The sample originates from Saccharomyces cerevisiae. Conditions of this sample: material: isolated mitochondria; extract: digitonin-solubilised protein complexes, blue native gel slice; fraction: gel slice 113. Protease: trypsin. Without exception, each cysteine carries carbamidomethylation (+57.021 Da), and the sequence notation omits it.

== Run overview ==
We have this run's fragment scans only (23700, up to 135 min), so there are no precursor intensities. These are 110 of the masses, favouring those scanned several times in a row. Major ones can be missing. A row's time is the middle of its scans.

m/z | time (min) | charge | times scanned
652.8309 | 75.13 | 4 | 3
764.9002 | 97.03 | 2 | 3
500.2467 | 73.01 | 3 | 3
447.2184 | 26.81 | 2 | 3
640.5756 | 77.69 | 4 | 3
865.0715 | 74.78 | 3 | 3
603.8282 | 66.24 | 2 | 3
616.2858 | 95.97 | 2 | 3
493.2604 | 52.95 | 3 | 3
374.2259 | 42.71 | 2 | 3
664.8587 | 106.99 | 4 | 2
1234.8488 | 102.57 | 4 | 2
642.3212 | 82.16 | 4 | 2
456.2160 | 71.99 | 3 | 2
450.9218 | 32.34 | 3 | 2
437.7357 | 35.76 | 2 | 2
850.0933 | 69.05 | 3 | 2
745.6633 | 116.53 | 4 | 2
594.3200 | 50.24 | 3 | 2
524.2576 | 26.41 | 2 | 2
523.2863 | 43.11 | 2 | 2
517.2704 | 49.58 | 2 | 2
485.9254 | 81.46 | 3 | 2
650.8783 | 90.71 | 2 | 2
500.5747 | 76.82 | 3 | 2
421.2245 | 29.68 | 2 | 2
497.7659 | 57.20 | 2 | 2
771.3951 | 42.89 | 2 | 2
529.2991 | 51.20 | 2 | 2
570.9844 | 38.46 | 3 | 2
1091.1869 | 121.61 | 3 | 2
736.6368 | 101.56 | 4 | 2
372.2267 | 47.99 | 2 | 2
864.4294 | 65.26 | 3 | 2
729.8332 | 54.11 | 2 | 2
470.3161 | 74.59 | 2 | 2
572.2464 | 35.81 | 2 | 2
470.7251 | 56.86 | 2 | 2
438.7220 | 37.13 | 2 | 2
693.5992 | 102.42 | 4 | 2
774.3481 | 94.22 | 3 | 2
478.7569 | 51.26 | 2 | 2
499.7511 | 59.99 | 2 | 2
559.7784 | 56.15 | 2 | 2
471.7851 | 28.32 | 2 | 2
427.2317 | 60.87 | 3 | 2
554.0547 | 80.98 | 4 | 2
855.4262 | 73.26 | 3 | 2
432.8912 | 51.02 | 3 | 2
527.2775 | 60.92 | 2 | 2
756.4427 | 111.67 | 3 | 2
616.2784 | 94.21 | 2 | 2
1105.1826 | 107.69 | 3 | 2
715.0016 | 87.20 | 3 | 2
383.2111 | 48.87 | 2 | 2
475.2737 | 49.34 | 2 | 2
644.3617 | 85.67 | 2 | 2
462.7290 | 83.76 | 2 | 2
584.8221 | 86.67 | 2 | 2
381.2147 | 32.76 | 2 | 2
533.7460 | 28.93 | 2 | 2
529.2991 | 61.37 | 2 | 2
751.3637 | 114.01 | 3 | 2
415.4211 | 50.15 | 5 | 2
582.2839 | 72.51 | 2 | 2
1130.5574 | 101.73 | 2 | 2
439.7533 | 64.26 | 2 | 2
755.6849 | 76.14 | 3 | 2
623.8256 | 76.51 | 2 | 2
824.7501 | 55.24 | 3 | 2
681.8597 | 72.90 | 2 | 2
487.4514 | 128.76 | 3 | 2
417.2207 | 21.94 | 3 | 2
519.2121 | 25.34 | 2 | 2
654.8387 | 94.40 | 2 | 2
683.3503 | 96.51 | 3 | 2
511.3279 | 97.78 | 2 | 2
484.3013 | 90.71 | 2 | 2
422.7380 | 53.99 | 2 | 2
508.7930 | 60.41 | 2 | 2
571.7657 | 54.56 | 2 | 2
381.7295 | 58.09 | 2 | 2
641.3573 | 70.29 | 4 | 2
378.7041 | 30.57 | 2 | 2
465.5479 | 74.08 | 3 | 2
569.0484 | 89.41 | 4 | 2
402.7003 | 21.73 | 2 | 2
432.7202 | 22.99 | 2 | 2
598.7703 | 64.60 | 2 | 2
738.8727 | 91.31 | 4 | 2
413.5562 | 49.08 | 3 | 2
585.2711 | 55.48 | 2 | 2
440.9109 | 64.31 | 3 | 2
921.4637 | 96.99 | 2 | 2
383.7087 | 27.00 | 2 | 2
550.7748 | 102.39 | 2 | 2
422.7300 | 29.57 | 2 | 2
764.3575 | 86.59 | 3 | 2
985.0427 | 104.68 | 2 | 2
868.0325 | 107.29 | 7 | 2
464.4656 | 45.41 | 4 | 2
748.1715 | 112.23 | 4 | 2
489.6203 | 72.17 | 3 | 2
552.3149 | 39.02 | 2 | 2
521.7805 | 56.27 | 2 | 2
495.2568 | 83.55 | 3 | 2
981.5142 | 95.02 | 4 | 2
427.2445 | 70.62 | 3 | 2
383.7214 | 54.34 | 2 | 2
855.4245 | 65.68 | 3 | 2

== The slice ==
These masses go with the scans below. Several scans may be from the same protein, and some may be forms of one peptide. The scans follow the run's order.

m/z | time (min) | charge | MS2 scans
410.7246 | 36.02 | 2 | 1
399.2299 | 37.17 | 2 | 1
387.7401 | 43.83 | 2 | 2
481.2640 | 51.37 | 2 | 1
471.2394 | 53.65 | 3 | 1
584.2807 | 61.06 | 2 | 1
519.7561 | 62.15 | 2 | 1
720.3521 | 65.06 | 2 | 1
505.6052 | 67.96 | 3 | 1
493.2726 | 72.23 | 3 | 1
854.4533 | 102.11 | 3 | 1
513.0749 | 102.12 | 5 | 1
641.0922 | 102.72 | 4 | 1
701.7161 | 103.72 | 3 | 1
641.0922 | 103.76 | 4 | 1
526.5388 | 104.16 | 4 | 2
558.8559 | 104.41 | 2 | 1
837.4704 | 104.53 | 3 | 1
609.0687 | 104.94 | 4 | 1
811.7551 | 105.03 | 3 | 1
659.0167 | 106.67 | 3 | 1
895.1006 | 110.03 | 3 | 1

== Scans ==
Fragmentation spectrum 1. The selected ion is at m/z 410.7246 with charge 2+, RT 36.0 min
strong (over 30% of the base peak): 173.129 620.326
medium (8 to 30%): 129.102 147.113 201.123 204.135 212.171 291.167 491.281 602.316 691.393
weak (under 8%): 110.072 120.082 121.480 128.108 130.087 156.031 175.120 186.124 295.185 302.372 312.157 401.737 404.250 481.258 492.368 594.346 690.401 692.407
Leading candidate: SIESISGK, probability 0.99
Source protein: UPF0744 protein YSC83 (YSC83, P32792)
Fragment assignments: 147.113 = y1+, 204.135 = y2+, 291.167 = y3+, 404.250 = y4+, 491.281 = y5+, 620.326 = y6+, 201.123 = b2+, 129.102 = y1-H2O+, 130.087 = y1-NH3+, 186.124 = y2-H2O+, 602.316 = y6-H2O+, 312.157 = b3-H2O+, 173.129 = a2+

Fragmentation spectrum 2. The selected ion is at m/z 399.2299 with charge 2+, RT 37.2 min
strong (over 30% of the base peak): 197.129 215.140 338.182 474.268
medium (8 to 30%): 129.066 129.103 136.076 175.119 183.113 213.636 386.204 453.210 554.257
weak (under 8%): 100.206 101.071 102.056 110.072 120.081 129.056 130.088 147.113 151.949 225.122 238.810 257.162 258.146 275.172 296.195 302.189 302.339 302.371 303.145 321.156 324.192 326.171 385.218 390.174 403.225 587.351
Leading candidate: [Gln->pyro-Glu]-QVIAQQK, probability 0.99
Source protein: tRNA threonylcarbamoyladenosine dehydratase 2 (TCD2, P36101)
Fragment assignments: 147.113 = y1+, 275.172 = y2+, 474.268 = y4+, 587.351 = y5+, 324.192 = b3+, 129.103 = y1-H2O+, 130.088 = y1-NH3+, 257.162 = y2-H2O+, 258.146 = y2-NH3+, 385.218 = y3-H2O+, 386.204 = y3-NH3+, 183.113 = a2+, 296.195 = a3+, 101.071 = imm(Q)

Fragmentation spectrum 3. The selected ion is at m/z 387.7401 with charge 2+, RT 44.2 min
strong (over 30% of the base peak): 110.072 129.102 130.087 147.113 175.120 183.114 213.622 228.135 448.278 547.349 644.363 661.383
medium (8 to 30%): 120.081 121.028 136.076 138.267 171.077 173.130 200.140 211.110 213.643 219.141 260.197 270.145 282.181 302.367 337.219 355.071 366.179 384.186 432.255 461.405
Leading candidate: LNVSTIK, probability 0.98
Source protein: UPF0744 protein YSC83 (YSC83, P32792)
Fragment assignments: 147.113 = y1+, 260.197 = y2+, 448.278 = y4+, 547.349 = y5+, 661.383 = y6+, 228.135 = b2+, 129.102 = y1-H2O+, 130.087 = y1-NH3+, 644.363 = y6-NH3+, 211.110 = b2-NH3+, 200.140 = a2+

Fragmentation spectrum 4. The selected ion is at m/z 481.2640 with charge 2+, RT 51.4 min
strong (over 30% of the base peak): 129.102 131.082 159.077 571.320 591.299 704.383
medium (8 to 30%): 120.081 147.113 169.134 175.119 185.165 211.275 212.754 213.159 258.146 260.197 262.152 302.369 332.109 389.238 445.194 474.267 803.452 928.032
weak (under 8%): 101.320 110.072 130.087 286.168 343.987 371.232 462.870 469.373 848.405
Leading candidate: SAVLSDEIK, probability 0.99
Source protein: UPF0744 protein YSC83 (YSC83, P32792)
Fragment assignments: 147.113 = y1+, 260.197 = y2+, 389.238 = y3+, 591.299 = y5+, 704.383 = y6+, 803.452 = y7+, 159.077 = b2+, 258.146 = b3+, 371.232 = b4+, 129.102 = y1-H2O+, 130.087 = y1-NH3+, 131.082 = a2+, 185.165 = internal VL-CO, 213.159 = internal VL, 332.109 = internal SDE, 445.194 = internal LSDE

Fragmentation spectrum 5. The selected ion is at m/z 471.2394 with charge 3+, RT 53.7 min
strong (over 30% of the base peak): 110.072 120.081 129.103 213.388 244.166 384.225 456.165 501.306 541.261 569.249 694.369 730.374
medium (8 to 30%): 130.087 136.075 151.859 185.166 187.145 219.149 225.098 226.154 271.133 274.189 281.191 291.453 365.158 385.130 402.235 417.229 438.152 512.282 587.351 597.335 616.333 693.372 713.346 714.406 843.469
Leading candidate: HSCAILNDVGTPK, probability 0.99
Source protein: tRNA threonylcarbamoyladenosine dehydratase 2 (TCD2, P36101)
Fragment assignments: 244.166 = y2+, 402.235 = y4+, 501.306 = y5+, 616.333 = y6+, 730.374 = y7+, 843.469 = y8+, 225.098 = b2+, 385.130 = b3+, 456.165 = b4+, 569.249 = b5+, 129.103 = y1-H2O+, 130.087 = y1-NH3+, 226.154 = y2-H2O+, 384.225 = y4-H2O+, 713.346 = y7-NH3+, 438.152 = b4-H2O+, 110.072 = imm(H)

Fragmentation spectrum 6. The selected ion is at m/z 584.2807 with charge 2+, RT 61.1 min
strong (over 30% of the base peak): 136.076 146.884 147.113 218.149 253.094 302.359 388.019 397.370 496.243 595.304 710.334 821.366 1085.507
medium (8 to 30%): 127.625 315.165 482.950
Leading candidate: ESLQDVYDAK, probability 0.99
Source protein: tRNA threonylcarbamoyladenosine dehydratase 2 (TCD2, P36101)
Fragment assignments: 147.113 = y1+, 218.149 = y2+, 496.243 = y4+, 595.304 = y5+, 710.334 = y6+, 315.165 = y3-H2O+, 821.366 = y7-NH3+, 136.076 = imm(Y)

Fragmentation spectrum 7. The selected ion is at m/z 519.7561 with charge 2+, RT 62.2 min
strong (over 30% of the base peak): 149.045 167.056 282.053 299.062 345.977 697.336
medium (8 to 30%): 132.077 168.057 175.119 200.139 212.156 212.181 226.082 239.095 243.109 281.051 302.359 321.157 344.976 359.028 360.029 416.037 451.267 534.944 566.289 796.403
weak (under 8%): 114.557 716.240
Leading candidate: NQVMDLYR, probability 0.99
Source protein: UPF0744 protein YSC83 (YSC83, P32792)
Fragment assignments: 175.119 = y1+, 451.267 = y3+, 566.289 = y4+, 697.336 = y5+, 796.403 = y6+, 243.109 = b2+, 321.157 = y2-NH3+, 226.082 = b2-NH3+

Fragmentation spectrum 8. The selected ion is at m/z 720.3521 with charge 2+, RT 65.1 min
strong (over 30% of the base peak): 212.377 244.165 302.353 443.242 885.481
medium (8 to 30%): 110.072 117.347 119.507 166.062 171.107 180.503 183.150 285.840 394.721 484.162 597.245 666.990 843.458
Leading candidate: [Formyl]-HSCAILNDVGTPK, probability 0.40
Source protein: tRNA threonylcarbamoyladenosine dehydratase 2 (TCD2, P36101), if the peptide is right
Fragment assignments: 244.165 = y2+, 843.458 = y8+, 166.062 = b1+, 484.162 = b4+, 597.245 = b5+, 110.072 = imm(H)

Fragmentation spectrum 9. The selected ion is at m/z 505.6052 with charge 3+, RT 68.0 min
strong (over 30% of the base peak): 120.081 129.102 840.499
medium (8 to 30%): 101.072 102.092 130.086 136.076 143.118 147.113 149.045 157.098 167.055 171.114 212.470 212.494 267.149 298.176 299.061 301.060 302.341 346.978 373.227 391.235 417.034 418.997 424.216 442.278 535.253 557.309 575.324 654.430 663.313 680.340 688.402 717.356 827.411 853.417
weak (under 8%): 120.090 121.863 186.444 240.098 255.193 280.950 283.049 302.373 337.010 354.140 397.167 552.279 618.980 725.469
Leading candidate: KYVPSIFQQNYK, probability 0.99
Source protein: Altered inheritance of mitochondria protein 11 (AIM11, P87275)
Fragment assignments: 147.113 = y1+, 424.216 = y3+, 552.279 = y4+, 680.340 = y5+, 827.411 = y6+, 391.235 = b3+, 575.324 = b5+, 688.402 = b6+, 129.102 = y1-H2O+, 130.086 = y1-NH3+, 535.253 = y4-NH3+, 663.313 = y5-NH3+, 373.227 = b3-H2O+, 557.309 = b5-H2O+, 298.176 = internal PSI, 101.072 = imm(Q), 120.081 = imm(F), 136.076 = imm(Y)

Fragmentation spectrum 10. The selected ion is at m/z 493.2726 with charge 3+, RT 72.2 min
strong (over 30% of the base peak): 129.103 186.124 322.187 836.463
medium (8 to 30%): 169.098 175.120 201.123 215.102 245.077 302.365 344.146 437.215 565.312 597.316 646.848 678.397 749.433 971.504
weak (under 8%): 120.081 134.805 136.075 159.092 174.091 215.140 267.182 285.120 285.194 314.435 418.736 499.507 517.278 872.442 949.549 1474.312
Leading candidate: GKVDELSALKDFR, probability 0.99
Source protein: tRNA threonylcarbamoyladenosine dehydratase 2 (TCD2, P36101)
Fragment assignments: 175.120 = y1+, 322.187 = y2+, 437.215 = y3+, 565.312 = y4+, 678.397 = y5+, 749.433 = y6+, 836.463 = y7+, 418.736 = y7++, 949.549 = y8+, 597.316 = y10++, 646.848 = y11++, 186.124 = b2+, 285.194 = b3+, 169.098 = b2-NH3+, 267.182 = b3-H2O+, 201.123 = internal LS, 215.102 = internal VD, 245.077 = internal DE, 344.146 = internal VDE, 120.081 = imm(F)

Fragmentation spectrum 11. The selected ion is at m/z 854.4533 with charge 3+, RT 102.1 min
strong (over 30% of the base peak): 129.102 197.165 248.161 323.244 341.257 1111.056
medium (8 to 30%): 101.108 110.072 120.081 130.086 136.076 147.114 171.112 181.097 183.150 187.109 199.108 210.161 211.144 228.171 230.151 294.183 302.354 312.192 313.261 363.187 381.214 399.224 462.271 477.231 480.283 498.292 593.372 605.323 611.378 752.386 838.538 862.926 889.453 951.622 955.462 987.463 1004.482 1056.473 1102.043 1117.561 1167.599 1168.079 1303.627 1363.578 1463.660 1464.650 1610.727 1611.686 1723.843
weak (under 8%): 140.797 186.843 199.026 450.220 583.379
Leading candidate: KVLPTLSVLFCGEIDHFKNDTK, probability 0.99
Source protein: Mitochondrial import receptor subunit TOM40 (TOM40, P23644)
Fragment assignments: 147.114 = y1+, 248.161 = y2+, 363.187 = y3+, 477.231 = y4+, 605.323 = y5+, 752.386 = y6+, 889.453 = y7+, 1004.482 = y8+, 1117.561 = y9+, 1303.627 = y11+, 1463.660 = y12+, 1610.727 = y13+, 955.462 = y16++, 1111.056 = y19++, 1167.599 = y20++, 228.171 = b2+, 341.257 = b3+, 838.538 = b8+, 951.622 = b9+, 129.102 = y1-H2O+, 130.086 = y1-NH3+, 230.151 = y2-H2O+, 987.463 = y8-NH3+, 1102.043 = y19-H2O++, 210.161 = b2-H2O+, 211.144 = b2-NH3+, 323.244 = b3-H2O+, 101.108 = a1+, 313.261 = a3+, 171.112 = internal PT-CO, 181.097 = internal PT-H2O, 187.109 = internal SV, 199.108 = internal PT, 294.183 = internal LPT-H2O, 312.192 = internal LPT, 399.224 = internal PTLS, 498.292 = internal PTLSV, 611.378 = internal PTLSVL, 110.072 = imm(H), 120.081 = imm(F)

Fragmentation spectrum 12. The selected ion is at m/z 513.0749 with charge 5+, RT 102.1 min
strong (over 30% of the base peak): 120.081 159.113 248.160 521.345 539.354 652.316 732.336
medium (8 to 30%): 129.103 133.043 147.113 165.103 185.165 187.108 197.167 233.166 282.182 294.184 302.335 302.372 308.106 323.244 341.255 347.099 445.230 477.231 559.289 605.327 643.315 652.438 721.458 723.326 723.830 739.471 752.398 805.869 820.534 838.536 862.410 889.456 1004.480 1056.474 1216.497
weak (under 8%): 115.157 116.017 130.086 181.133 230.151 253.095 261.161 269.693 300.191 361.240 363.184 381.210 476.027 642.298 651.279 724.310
The same neutral mass as scan 11, at another charge and at about the same time. Recurring here: that scan's y1+, y2+, y3+, y4+, y5+, y6+, y7+ and y8+.
Leading candidate: KVLPTLSVLFCGEIDHFKNDTK, probability 0.99
Source protein: Mitochondrial import receptor subunit TOM40 (TOM40, P23644)
Fragment assignments: 147.113 = y1+, 248.160 = y2+, 363.184 = y3+, 477.231 = y4+, 605.327 = y5+, 752.398 = y6+, 889.456 = y7+, 445.230 = y7++, 1004.480 = y8+, 559.289 = y9++, 652.316 = y11++, 732.336 = y12++, 805.869 = y13++, 862.410 = y14++, 341.255 = b3+, 539.354 = b5+, 652.438 = b6+, 739.471 = b7+, 838.536 = b8+, 129.103 = y1-H2O+, 130.086 = y1-NH3+, 230.151 = y2-H2O+, 643.315 = y11-H2O++, 723.326 = y12-H2O++, 723.830 = y12-NH3++, 323.244 = b3-H2O+, 521.345 = b5-H2O+, 721.458 = b7-H2O+, 361.240 = b7-H2O++, 820.534 = b8-H2O+, 159.113 = internal SV-CO, 187.108 = internal SV, 233.166 = internal LF-CO, 253.095 = internal DH, 261.161 = internal LF, 282.182 = internal LSV-H2O, 300.191 = internal LSV, 308.106 = internal FC, 120.081 = imm(F), 133.043 = imm(C(cam))

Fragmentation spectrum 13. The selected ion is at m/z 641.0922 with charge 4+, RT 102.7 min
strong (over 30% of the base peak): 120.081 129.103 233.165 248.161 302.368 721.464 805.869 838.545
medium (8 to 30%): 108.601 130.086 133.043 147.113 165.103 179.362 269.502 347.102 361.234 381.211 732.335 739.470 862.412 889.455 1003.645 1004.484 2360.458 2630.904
The same neutral mass as scan 12, at another charge. Recurring here: that scan's b8+, y1+, y2+, y7+, y8+, y12++, y13++ and y14++.
Leading candidate: KVLPTLSVLFCGEIDHFKNDTK, probability 0.90
Source protein: Mitochondrial import receptor subunit TOM40 (TOM40, P23644)
Fragment assignments: 147.113 = y1+, 248.161 = y2+, 889.455 = y7+, 1004.484 = y8+, 732.335 = y12++, 805.869 = y13++, 862.412 = y14++, 739.470 = b7+, 838.545 = b8+, 129.103 = y1-H2O+, 130.086 = y1-NH3+, 721.464 = b7-H2O+, 361.234 = b7-H2O++, 347.102 = internal CGE, 120.081 = imm(F), 133.043 = imm(C(cam))

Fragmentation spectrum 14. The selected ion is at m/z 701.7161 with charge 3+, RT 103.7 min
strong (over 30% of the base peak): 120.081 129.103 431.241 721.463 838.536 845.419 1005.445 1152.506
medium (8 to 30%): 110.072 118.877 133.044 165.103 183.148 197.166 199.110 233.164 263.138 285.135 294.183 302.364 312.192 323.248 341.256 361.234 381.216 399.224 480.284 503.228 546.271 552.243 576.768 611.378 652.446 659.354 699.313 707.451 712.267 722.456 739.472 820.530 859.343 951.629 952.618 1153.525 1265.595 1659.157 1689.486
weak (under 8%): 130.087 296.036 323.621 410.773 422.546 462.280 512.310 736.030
Against scan 11, this peptide measures about 458.21 Da lighter. The peaks in common include that scan's b3+, b8+ and b9+. Moved by the same mass: scan 11's y6+ to 294.183 (y2+ here), y7+ to 431.241 (y3+ here), y8+ to 546.271 (y4+ here), y9+ to 659.354 (y5+ here), y11+ to 845.419 (y7+ here).
Leading candidate: KVLPTLSVLFCGEIDHFK, probability 0.99
Source protein: Mitochondrial import receptor subunit TOM40 (TOM40, P23644)
Fragment assignments: 294.183 = y2+, 431.241 = y3+, 546.271 = y4+, 659.354 = y5+, 845.419 = y7+, 1005.445 = y8+, 503.228 = y8++, 1152.506 = y9+, 576.768 = y9++, 1265.595 = y10+, 341.256 = b3+, 652.446 = b6+, 739.472 = b7+, 838.536 = b8+, 951.629 = b9+, 129.103 = y1-H2O+, 130.087 = y1-NH3+, 323.248 = b3-H2O+, 721.463 = b7-H2O+, 722.456 = b7-NH3+, 361.234 = b7-H2O++, 820.530 = b8-H2O+, 410.773 = b8-H2O++, 199.110 = internal PT, 285.135 = internal HF, 312.192 = internal LPT, 399.224 = internal PTLS, 611.378 = internal PTLSVL, 110.072 = imm(H), 120.081 = imm(F), 133.044 = imm(C(cam))

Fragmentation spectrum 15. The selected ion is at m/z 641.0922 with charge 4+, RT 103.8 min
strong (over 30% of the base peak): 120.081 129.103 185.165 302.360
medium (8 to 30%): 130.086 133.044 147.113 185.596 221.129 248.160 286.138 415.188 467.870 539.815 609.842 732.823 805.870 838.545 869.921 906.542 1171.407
Same precursor as scan 13. Recurring here: scan 13's b8+, y1+, y2+ and y13++.
Leading candidate: KVLPTLSVLFCGEIDHFKNDTK, probability 0.60
Source protein: Mitochondrial import receptor subunit TOM40 (TOM40, P23644), if the peptide is right
Fragment assignments: 147.113 = y1+, 248.160 = y2+, 805.870 = y13++, 838.545 = b8+, 129.103 = y1-H2O+, 130.086 = y1-NH3+, 120.081 = imm(F), 133.044 = imm(C(cam))

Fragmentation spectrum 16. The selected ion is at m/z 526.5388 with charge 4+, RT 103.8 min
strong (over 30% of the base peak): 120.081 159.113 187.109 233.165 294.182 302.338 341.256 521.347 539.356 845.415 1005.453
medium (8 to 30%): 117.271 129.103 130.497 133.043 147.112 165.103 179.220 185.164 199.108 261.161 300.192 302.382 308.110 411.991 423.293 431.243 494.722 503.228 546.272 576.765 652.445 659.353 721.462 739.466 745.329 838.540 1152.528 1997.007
Same neutral mass as scan 14, at another charge and at about the same time. Shared peaks include scan 14's y3+, y4+, y5+, y7+, y8+, y8++, y9+ and y9++.
Leading candidate: KVLPTLSVLFCGEIDHFK, probability 0.99
Source protein: Mitochondrial import receptor subunit TOM40 (TOM40, P23644)
Fragment assignments: 147.112 = y1+, 294.182 = y2+, 431.243 = y3+, 546.272 = y4+, 659.353 = y5+, 845.415 = y7+, 1005.453 = y8+, 503.228 = y8++, 1152.528 = y9+, 576.765 = y9++, 341.256 = b3+, 539.356 = b5+, 652.445 = b6+, 739.466 = b7+, 838.540 = b8+, 129.103 = y1-H2O+, 494.722 = y8-NH3++, 521.347 = b5-H2O+, 721.462 = b7-H2O+, 159.113 = internal SV-CO, 187.109 = internal SV, 199.108 = internal PT, 233.165 = internal LF-CO, 261.161 = internal LF, 300.192 = internal LSV, 120.081 = imm(F), 133.043 = imm(C(cam))

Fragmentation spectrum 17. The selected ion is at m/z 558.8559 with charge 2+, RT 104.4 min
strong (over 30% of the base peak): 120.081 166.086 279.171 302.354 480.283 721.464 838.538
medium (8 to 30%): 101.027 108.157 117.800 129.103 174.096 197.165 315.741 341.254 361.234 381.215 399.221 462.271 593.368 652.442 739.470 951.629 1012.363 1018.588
Compared with scan 16, this peptide measures about 986.43 Da lighter. Recurring here: scan 16's b3+, b6+, b7+ and b8+.
Leading candidate: KVLPTLSVLF, probability 0.99
Source protein: Mitochondrial import receptor subunit TOM40 (TOM40, P23644)
Fragment assignments: 166.086 = y1+, 279.171 = y2+, 341.254 = b3+, 652.442 = b6+, 739.470 = b7+, 838.538 = b8+, 951.629 = b9+, 721.464 = b7-H2O+, 361.234 = b7-H2O++, 399.221 = internal PTLS, 120.081 = imm(F)

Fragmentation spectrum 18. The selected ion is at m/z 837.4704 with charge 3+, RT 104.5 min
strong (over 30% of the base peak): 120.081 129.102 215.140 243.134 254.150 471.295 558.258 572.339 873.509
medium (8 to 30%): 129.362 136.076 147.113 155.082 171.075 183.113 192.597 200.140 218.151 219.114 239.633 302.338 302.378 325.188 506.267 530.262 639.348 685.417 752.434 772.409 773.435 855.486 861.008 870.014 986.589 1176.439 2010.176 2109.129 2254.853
Leading candidate: no confident match

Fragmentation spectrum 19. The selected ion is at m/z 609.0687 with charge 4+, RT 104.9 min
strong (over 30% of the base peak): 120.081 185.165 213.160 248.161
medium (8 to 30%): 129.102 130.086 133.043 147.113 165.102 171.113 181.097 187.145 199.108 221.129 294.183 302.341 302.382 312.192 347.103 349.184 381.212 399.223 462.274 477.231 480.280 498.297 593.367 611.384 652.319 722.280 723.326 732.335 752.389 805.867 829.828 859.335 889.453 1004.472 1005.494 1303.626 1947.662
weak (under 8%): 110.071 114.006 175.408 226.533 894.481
Against scan 11, this peptide measures about 128.09 Da lighter. The peaks in common include that scan's y1+, y2+, y4+, y6+, y7+, y8+ and y11+. Shifted by that mass: scan 11's b3+ to 213.160 (b2+ here).
Leading candidate: VLPTLSVLFCGEIDHFKNDTK, probability 0.98
Source protein: Mitochondrial import receptor subunit TOM40 (TOM40, P23644)
Fragment assignments: 147.113 = y1+, 248.161 = y2+, 477.231 = y4+, 752.389 = y6+, 889.453 = y7+, 1004.472 = y8+, 1303.626 = y11+, 652.319 = y11++, 732.335 = y12++, 805.867 = y13++, 213.160 = b2+, 611.384 = b6+, 129.102 = y1-H2O+, 130.086 = y1-NH3+, 723.326 = y12-H2O++, 593.367 = b6-H2O+, 185.165 = a2+, 171.113 = internal PT-CO, 181.097 = internal PT-H2O, 199.108 = internal PT, 294.183 = internal LPT-H2O, 312.192 = internal LPT, 347.103 = internal CGE, 399.223 = internal PTLS, 110.071 = imm(H), 120.081 = imm(F), 133.043 = imm(C(cam))

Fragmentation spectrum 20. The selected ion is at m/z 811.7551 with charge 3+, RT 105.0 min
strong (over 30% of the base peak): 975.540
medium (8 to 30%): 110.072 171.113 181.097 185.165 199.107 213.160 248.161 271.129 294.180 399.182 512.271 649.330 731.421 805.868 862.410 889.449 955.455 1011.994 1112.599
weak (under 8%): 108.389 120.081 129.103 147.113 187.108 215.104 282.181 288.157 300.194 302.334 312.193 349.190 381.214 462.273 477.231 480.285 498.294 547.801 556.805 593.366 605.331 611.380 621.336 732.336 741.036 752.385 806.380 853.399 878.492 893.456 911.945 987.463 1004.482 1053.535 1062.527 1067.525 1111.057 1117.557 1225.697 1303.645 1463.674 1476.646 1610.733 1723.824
The same neutral mass as scan 19, at another charge and at about the same time. Shared peaks include that scan's y2+, y4+, y6+, y7+, y8+, y11+, y12++ and y13++.
Leading candidate: VLPTLSVLFCGEIDHFKNDTK, probability 0.99
Source protein: Mitochondrial import receptor subunit TOM40 (TOM40, P23644)
Fragment assignments: 147.113 = y1+, 248.161 = y2+, 477.231 = y4+, 605.331 = y5+, 752.385 = y6+, 889.449 = y7+, 1004.482 = y8+, 1117.557 = y9+, 1303.645 = y11+, 1463.674 = y12+, 732.336 = y12++, 1610.733 = y13+, 805.868 = y13++, 1723.824 = y14+, 862.410 = y14++, 911.945 = y15++, 955.455 = y16++, 1011.994 = y17++, 1062.527 = y18++, 1111.057 = y19++, 741.036 = y19+++, 213.160 = b2+, 611.380 = b6+, 129.103 = y1-H2O+, 987.463 = y8-NH3+, 853.399 = y14-H2O++, 1053.535 = y18-H2O++, 593.366 = b6-H2O+, 1112.599 = b10-H2O+, 185.165 = a2+, 171.113 = internal PT-CO, 181.097 = internal PT-H2O, 187.108 = internal SV, 199.107 = internal PT, 282.181 = internal LSV-H2O, 294.180 = internal LPT-H2O, 300.194 = internal LSV, 312.193 = internal LPT, 498.294 = internal PTLSV, 110.072 = imm(H), 120.081 = imm(F)

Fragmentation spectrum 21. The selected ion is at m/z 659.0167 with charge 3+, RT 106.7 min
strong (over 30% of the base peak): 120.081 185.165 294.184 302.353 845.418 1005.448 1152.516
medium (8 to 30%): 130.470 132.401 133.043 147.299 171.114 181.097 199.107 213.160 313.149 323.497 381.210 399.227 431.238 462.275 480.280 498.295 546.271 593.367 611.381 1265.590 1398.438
Against scan 16, this peptide measures about 128.10 Da lighter. Shared peaks include scan 16's y2+, y3+, y4+, y7+, y8+ and y9+. Shifted by that mass: that scan's b3+ to 213.160 (b2+ here), b7+ to 611.381 (b6+ here).
Leading candidate: VLPTLSVLFCGEIDHFK, probability 0.99
Source protein: Mitochondrial import receptor subunit TOM40 (TOM40, P23644)
Fragment assignments: 294.184 = y2+, 431.238 = y3+, 546.271 = y4+, 845.418 = y7+, 1005.448 = y8+, 1152.516 = y9+, 1265.590 = y10+, 213.160 = b2+, 611.381 = b6+, 593.367 = b6-H2O+, 185.165 = a2+, 171.114 = internal PT-CO, 181.097 = internal PT-H2O, 199.107 = internal PT, 399.227 = internal PTLS, 498.295 = internal PTLSV, 120.081 = imm(F), 133.043 = imm(C(cam))

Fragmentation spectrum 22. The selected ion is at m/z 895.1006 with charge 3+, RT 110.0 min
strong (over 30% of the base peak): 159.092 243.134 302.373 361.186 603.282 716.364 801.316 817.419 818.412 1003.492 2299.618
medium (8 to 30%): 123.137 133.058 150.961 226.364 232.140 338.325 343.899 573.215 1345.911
Leading candidate: EIAPWCEIDPINELWTLQNGER, probability 0.90
Source protein: tRNA threonylcarbamoyladenosine dehydratase 2 (TCD2, P36101)
Fragment assignments: 361.186 = y3+, 603.282 = y5+, 716.364 = y6+, 817.419 = y7+, 1003.492 = y8+, 243.134 = b2+, 573.215 = internal PWCE, 159.092 = imm(W)

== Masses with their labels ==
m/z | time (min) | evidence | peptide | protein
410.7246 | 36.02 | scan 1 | SIESISGK | YSC83
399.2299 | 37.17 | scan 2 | [Gln->pyro-Glu]-QVIAQQK | TCD2
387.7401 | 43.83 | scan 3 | LNVSTIK | YSC83
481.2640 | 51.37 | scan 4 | SAVLSDEIK | YSC83
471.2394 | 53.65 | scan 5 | HSCAILNDVGTPK | TCD2
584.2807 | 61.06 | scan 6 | ESLQDVYDAK | TCD2
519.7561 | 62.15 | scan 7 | NQVMDLYR | YSC83
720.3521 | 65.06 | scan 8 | [Formyl]-HSCAILNDVGTPK (only a guess) | TCD2, if the peptide is right
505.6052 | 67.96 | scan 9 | KYVPSIFQQNYK | AIM11
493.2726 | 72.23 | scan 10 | GKVDELSALKDFR | TCD2
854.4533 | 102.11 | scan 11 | KVLPTLSVLFCGEIDHFKNDTK | TOM40
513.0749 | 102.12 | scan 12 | KVLPTLSVLFCGEIDHFKNDTK | TOM40
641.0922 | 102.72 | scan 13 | KVLPTLSVLFCGEIDHFKNDTK | TOM40
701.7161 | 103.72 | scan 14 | KVLPTLSVLFCGEIDHFK | TOM40
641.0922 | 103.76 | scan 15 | KVLPTLSVLFCGEIDHFKNDTK (uncertain) | TOM40, if the peptide is right
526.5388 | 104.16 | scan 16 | KVLPTLSVLFCGEIDHFK | TOM40
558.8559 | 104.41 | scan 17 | KVLPTLSVLF | TOM40
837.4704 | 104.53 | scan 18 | unlabelled | -
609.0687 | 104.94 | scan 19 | VLPTLSVLFCGEIDHFKNDTK | TOM40
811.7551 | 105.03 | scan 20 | VLPTLSVLFCGEIDHFKNDTK | TOM40
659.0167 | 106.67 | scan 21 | VLPTLSVLFCGEIDHFK | TOM40
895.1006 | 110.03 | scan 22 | EIAPWCEIDPINELWTLQNGER | TCD2

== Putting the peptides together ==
- Scans 1, 3, 4 and 7: 4 peptides of UPF0744 protein YSC83 (YSC83, P32792). These scans cover residues 24-32, 38-45, 124-131 and 266-272 of its 385 residues.
- Scans 2, 5, 6, 10 and 22: 5 peptides of tRNA threonylcarbamoyladenosine dehydratase 2 (TCD2, P36101). These scans cover residues 36-42, 129-141, 151-172, 279-291 and 419-428 of its 447 residues. Scan 8 may belong here too.
- Scans 11, 12, 13, 14, 16, 17, 19, 20 and 21: 5 peptides of Mitochondrial import receptor subunit TOM40 (TOM40, P23644). These scans cover residues 331-352 of its 387 residues. Scan 15 may belong here too.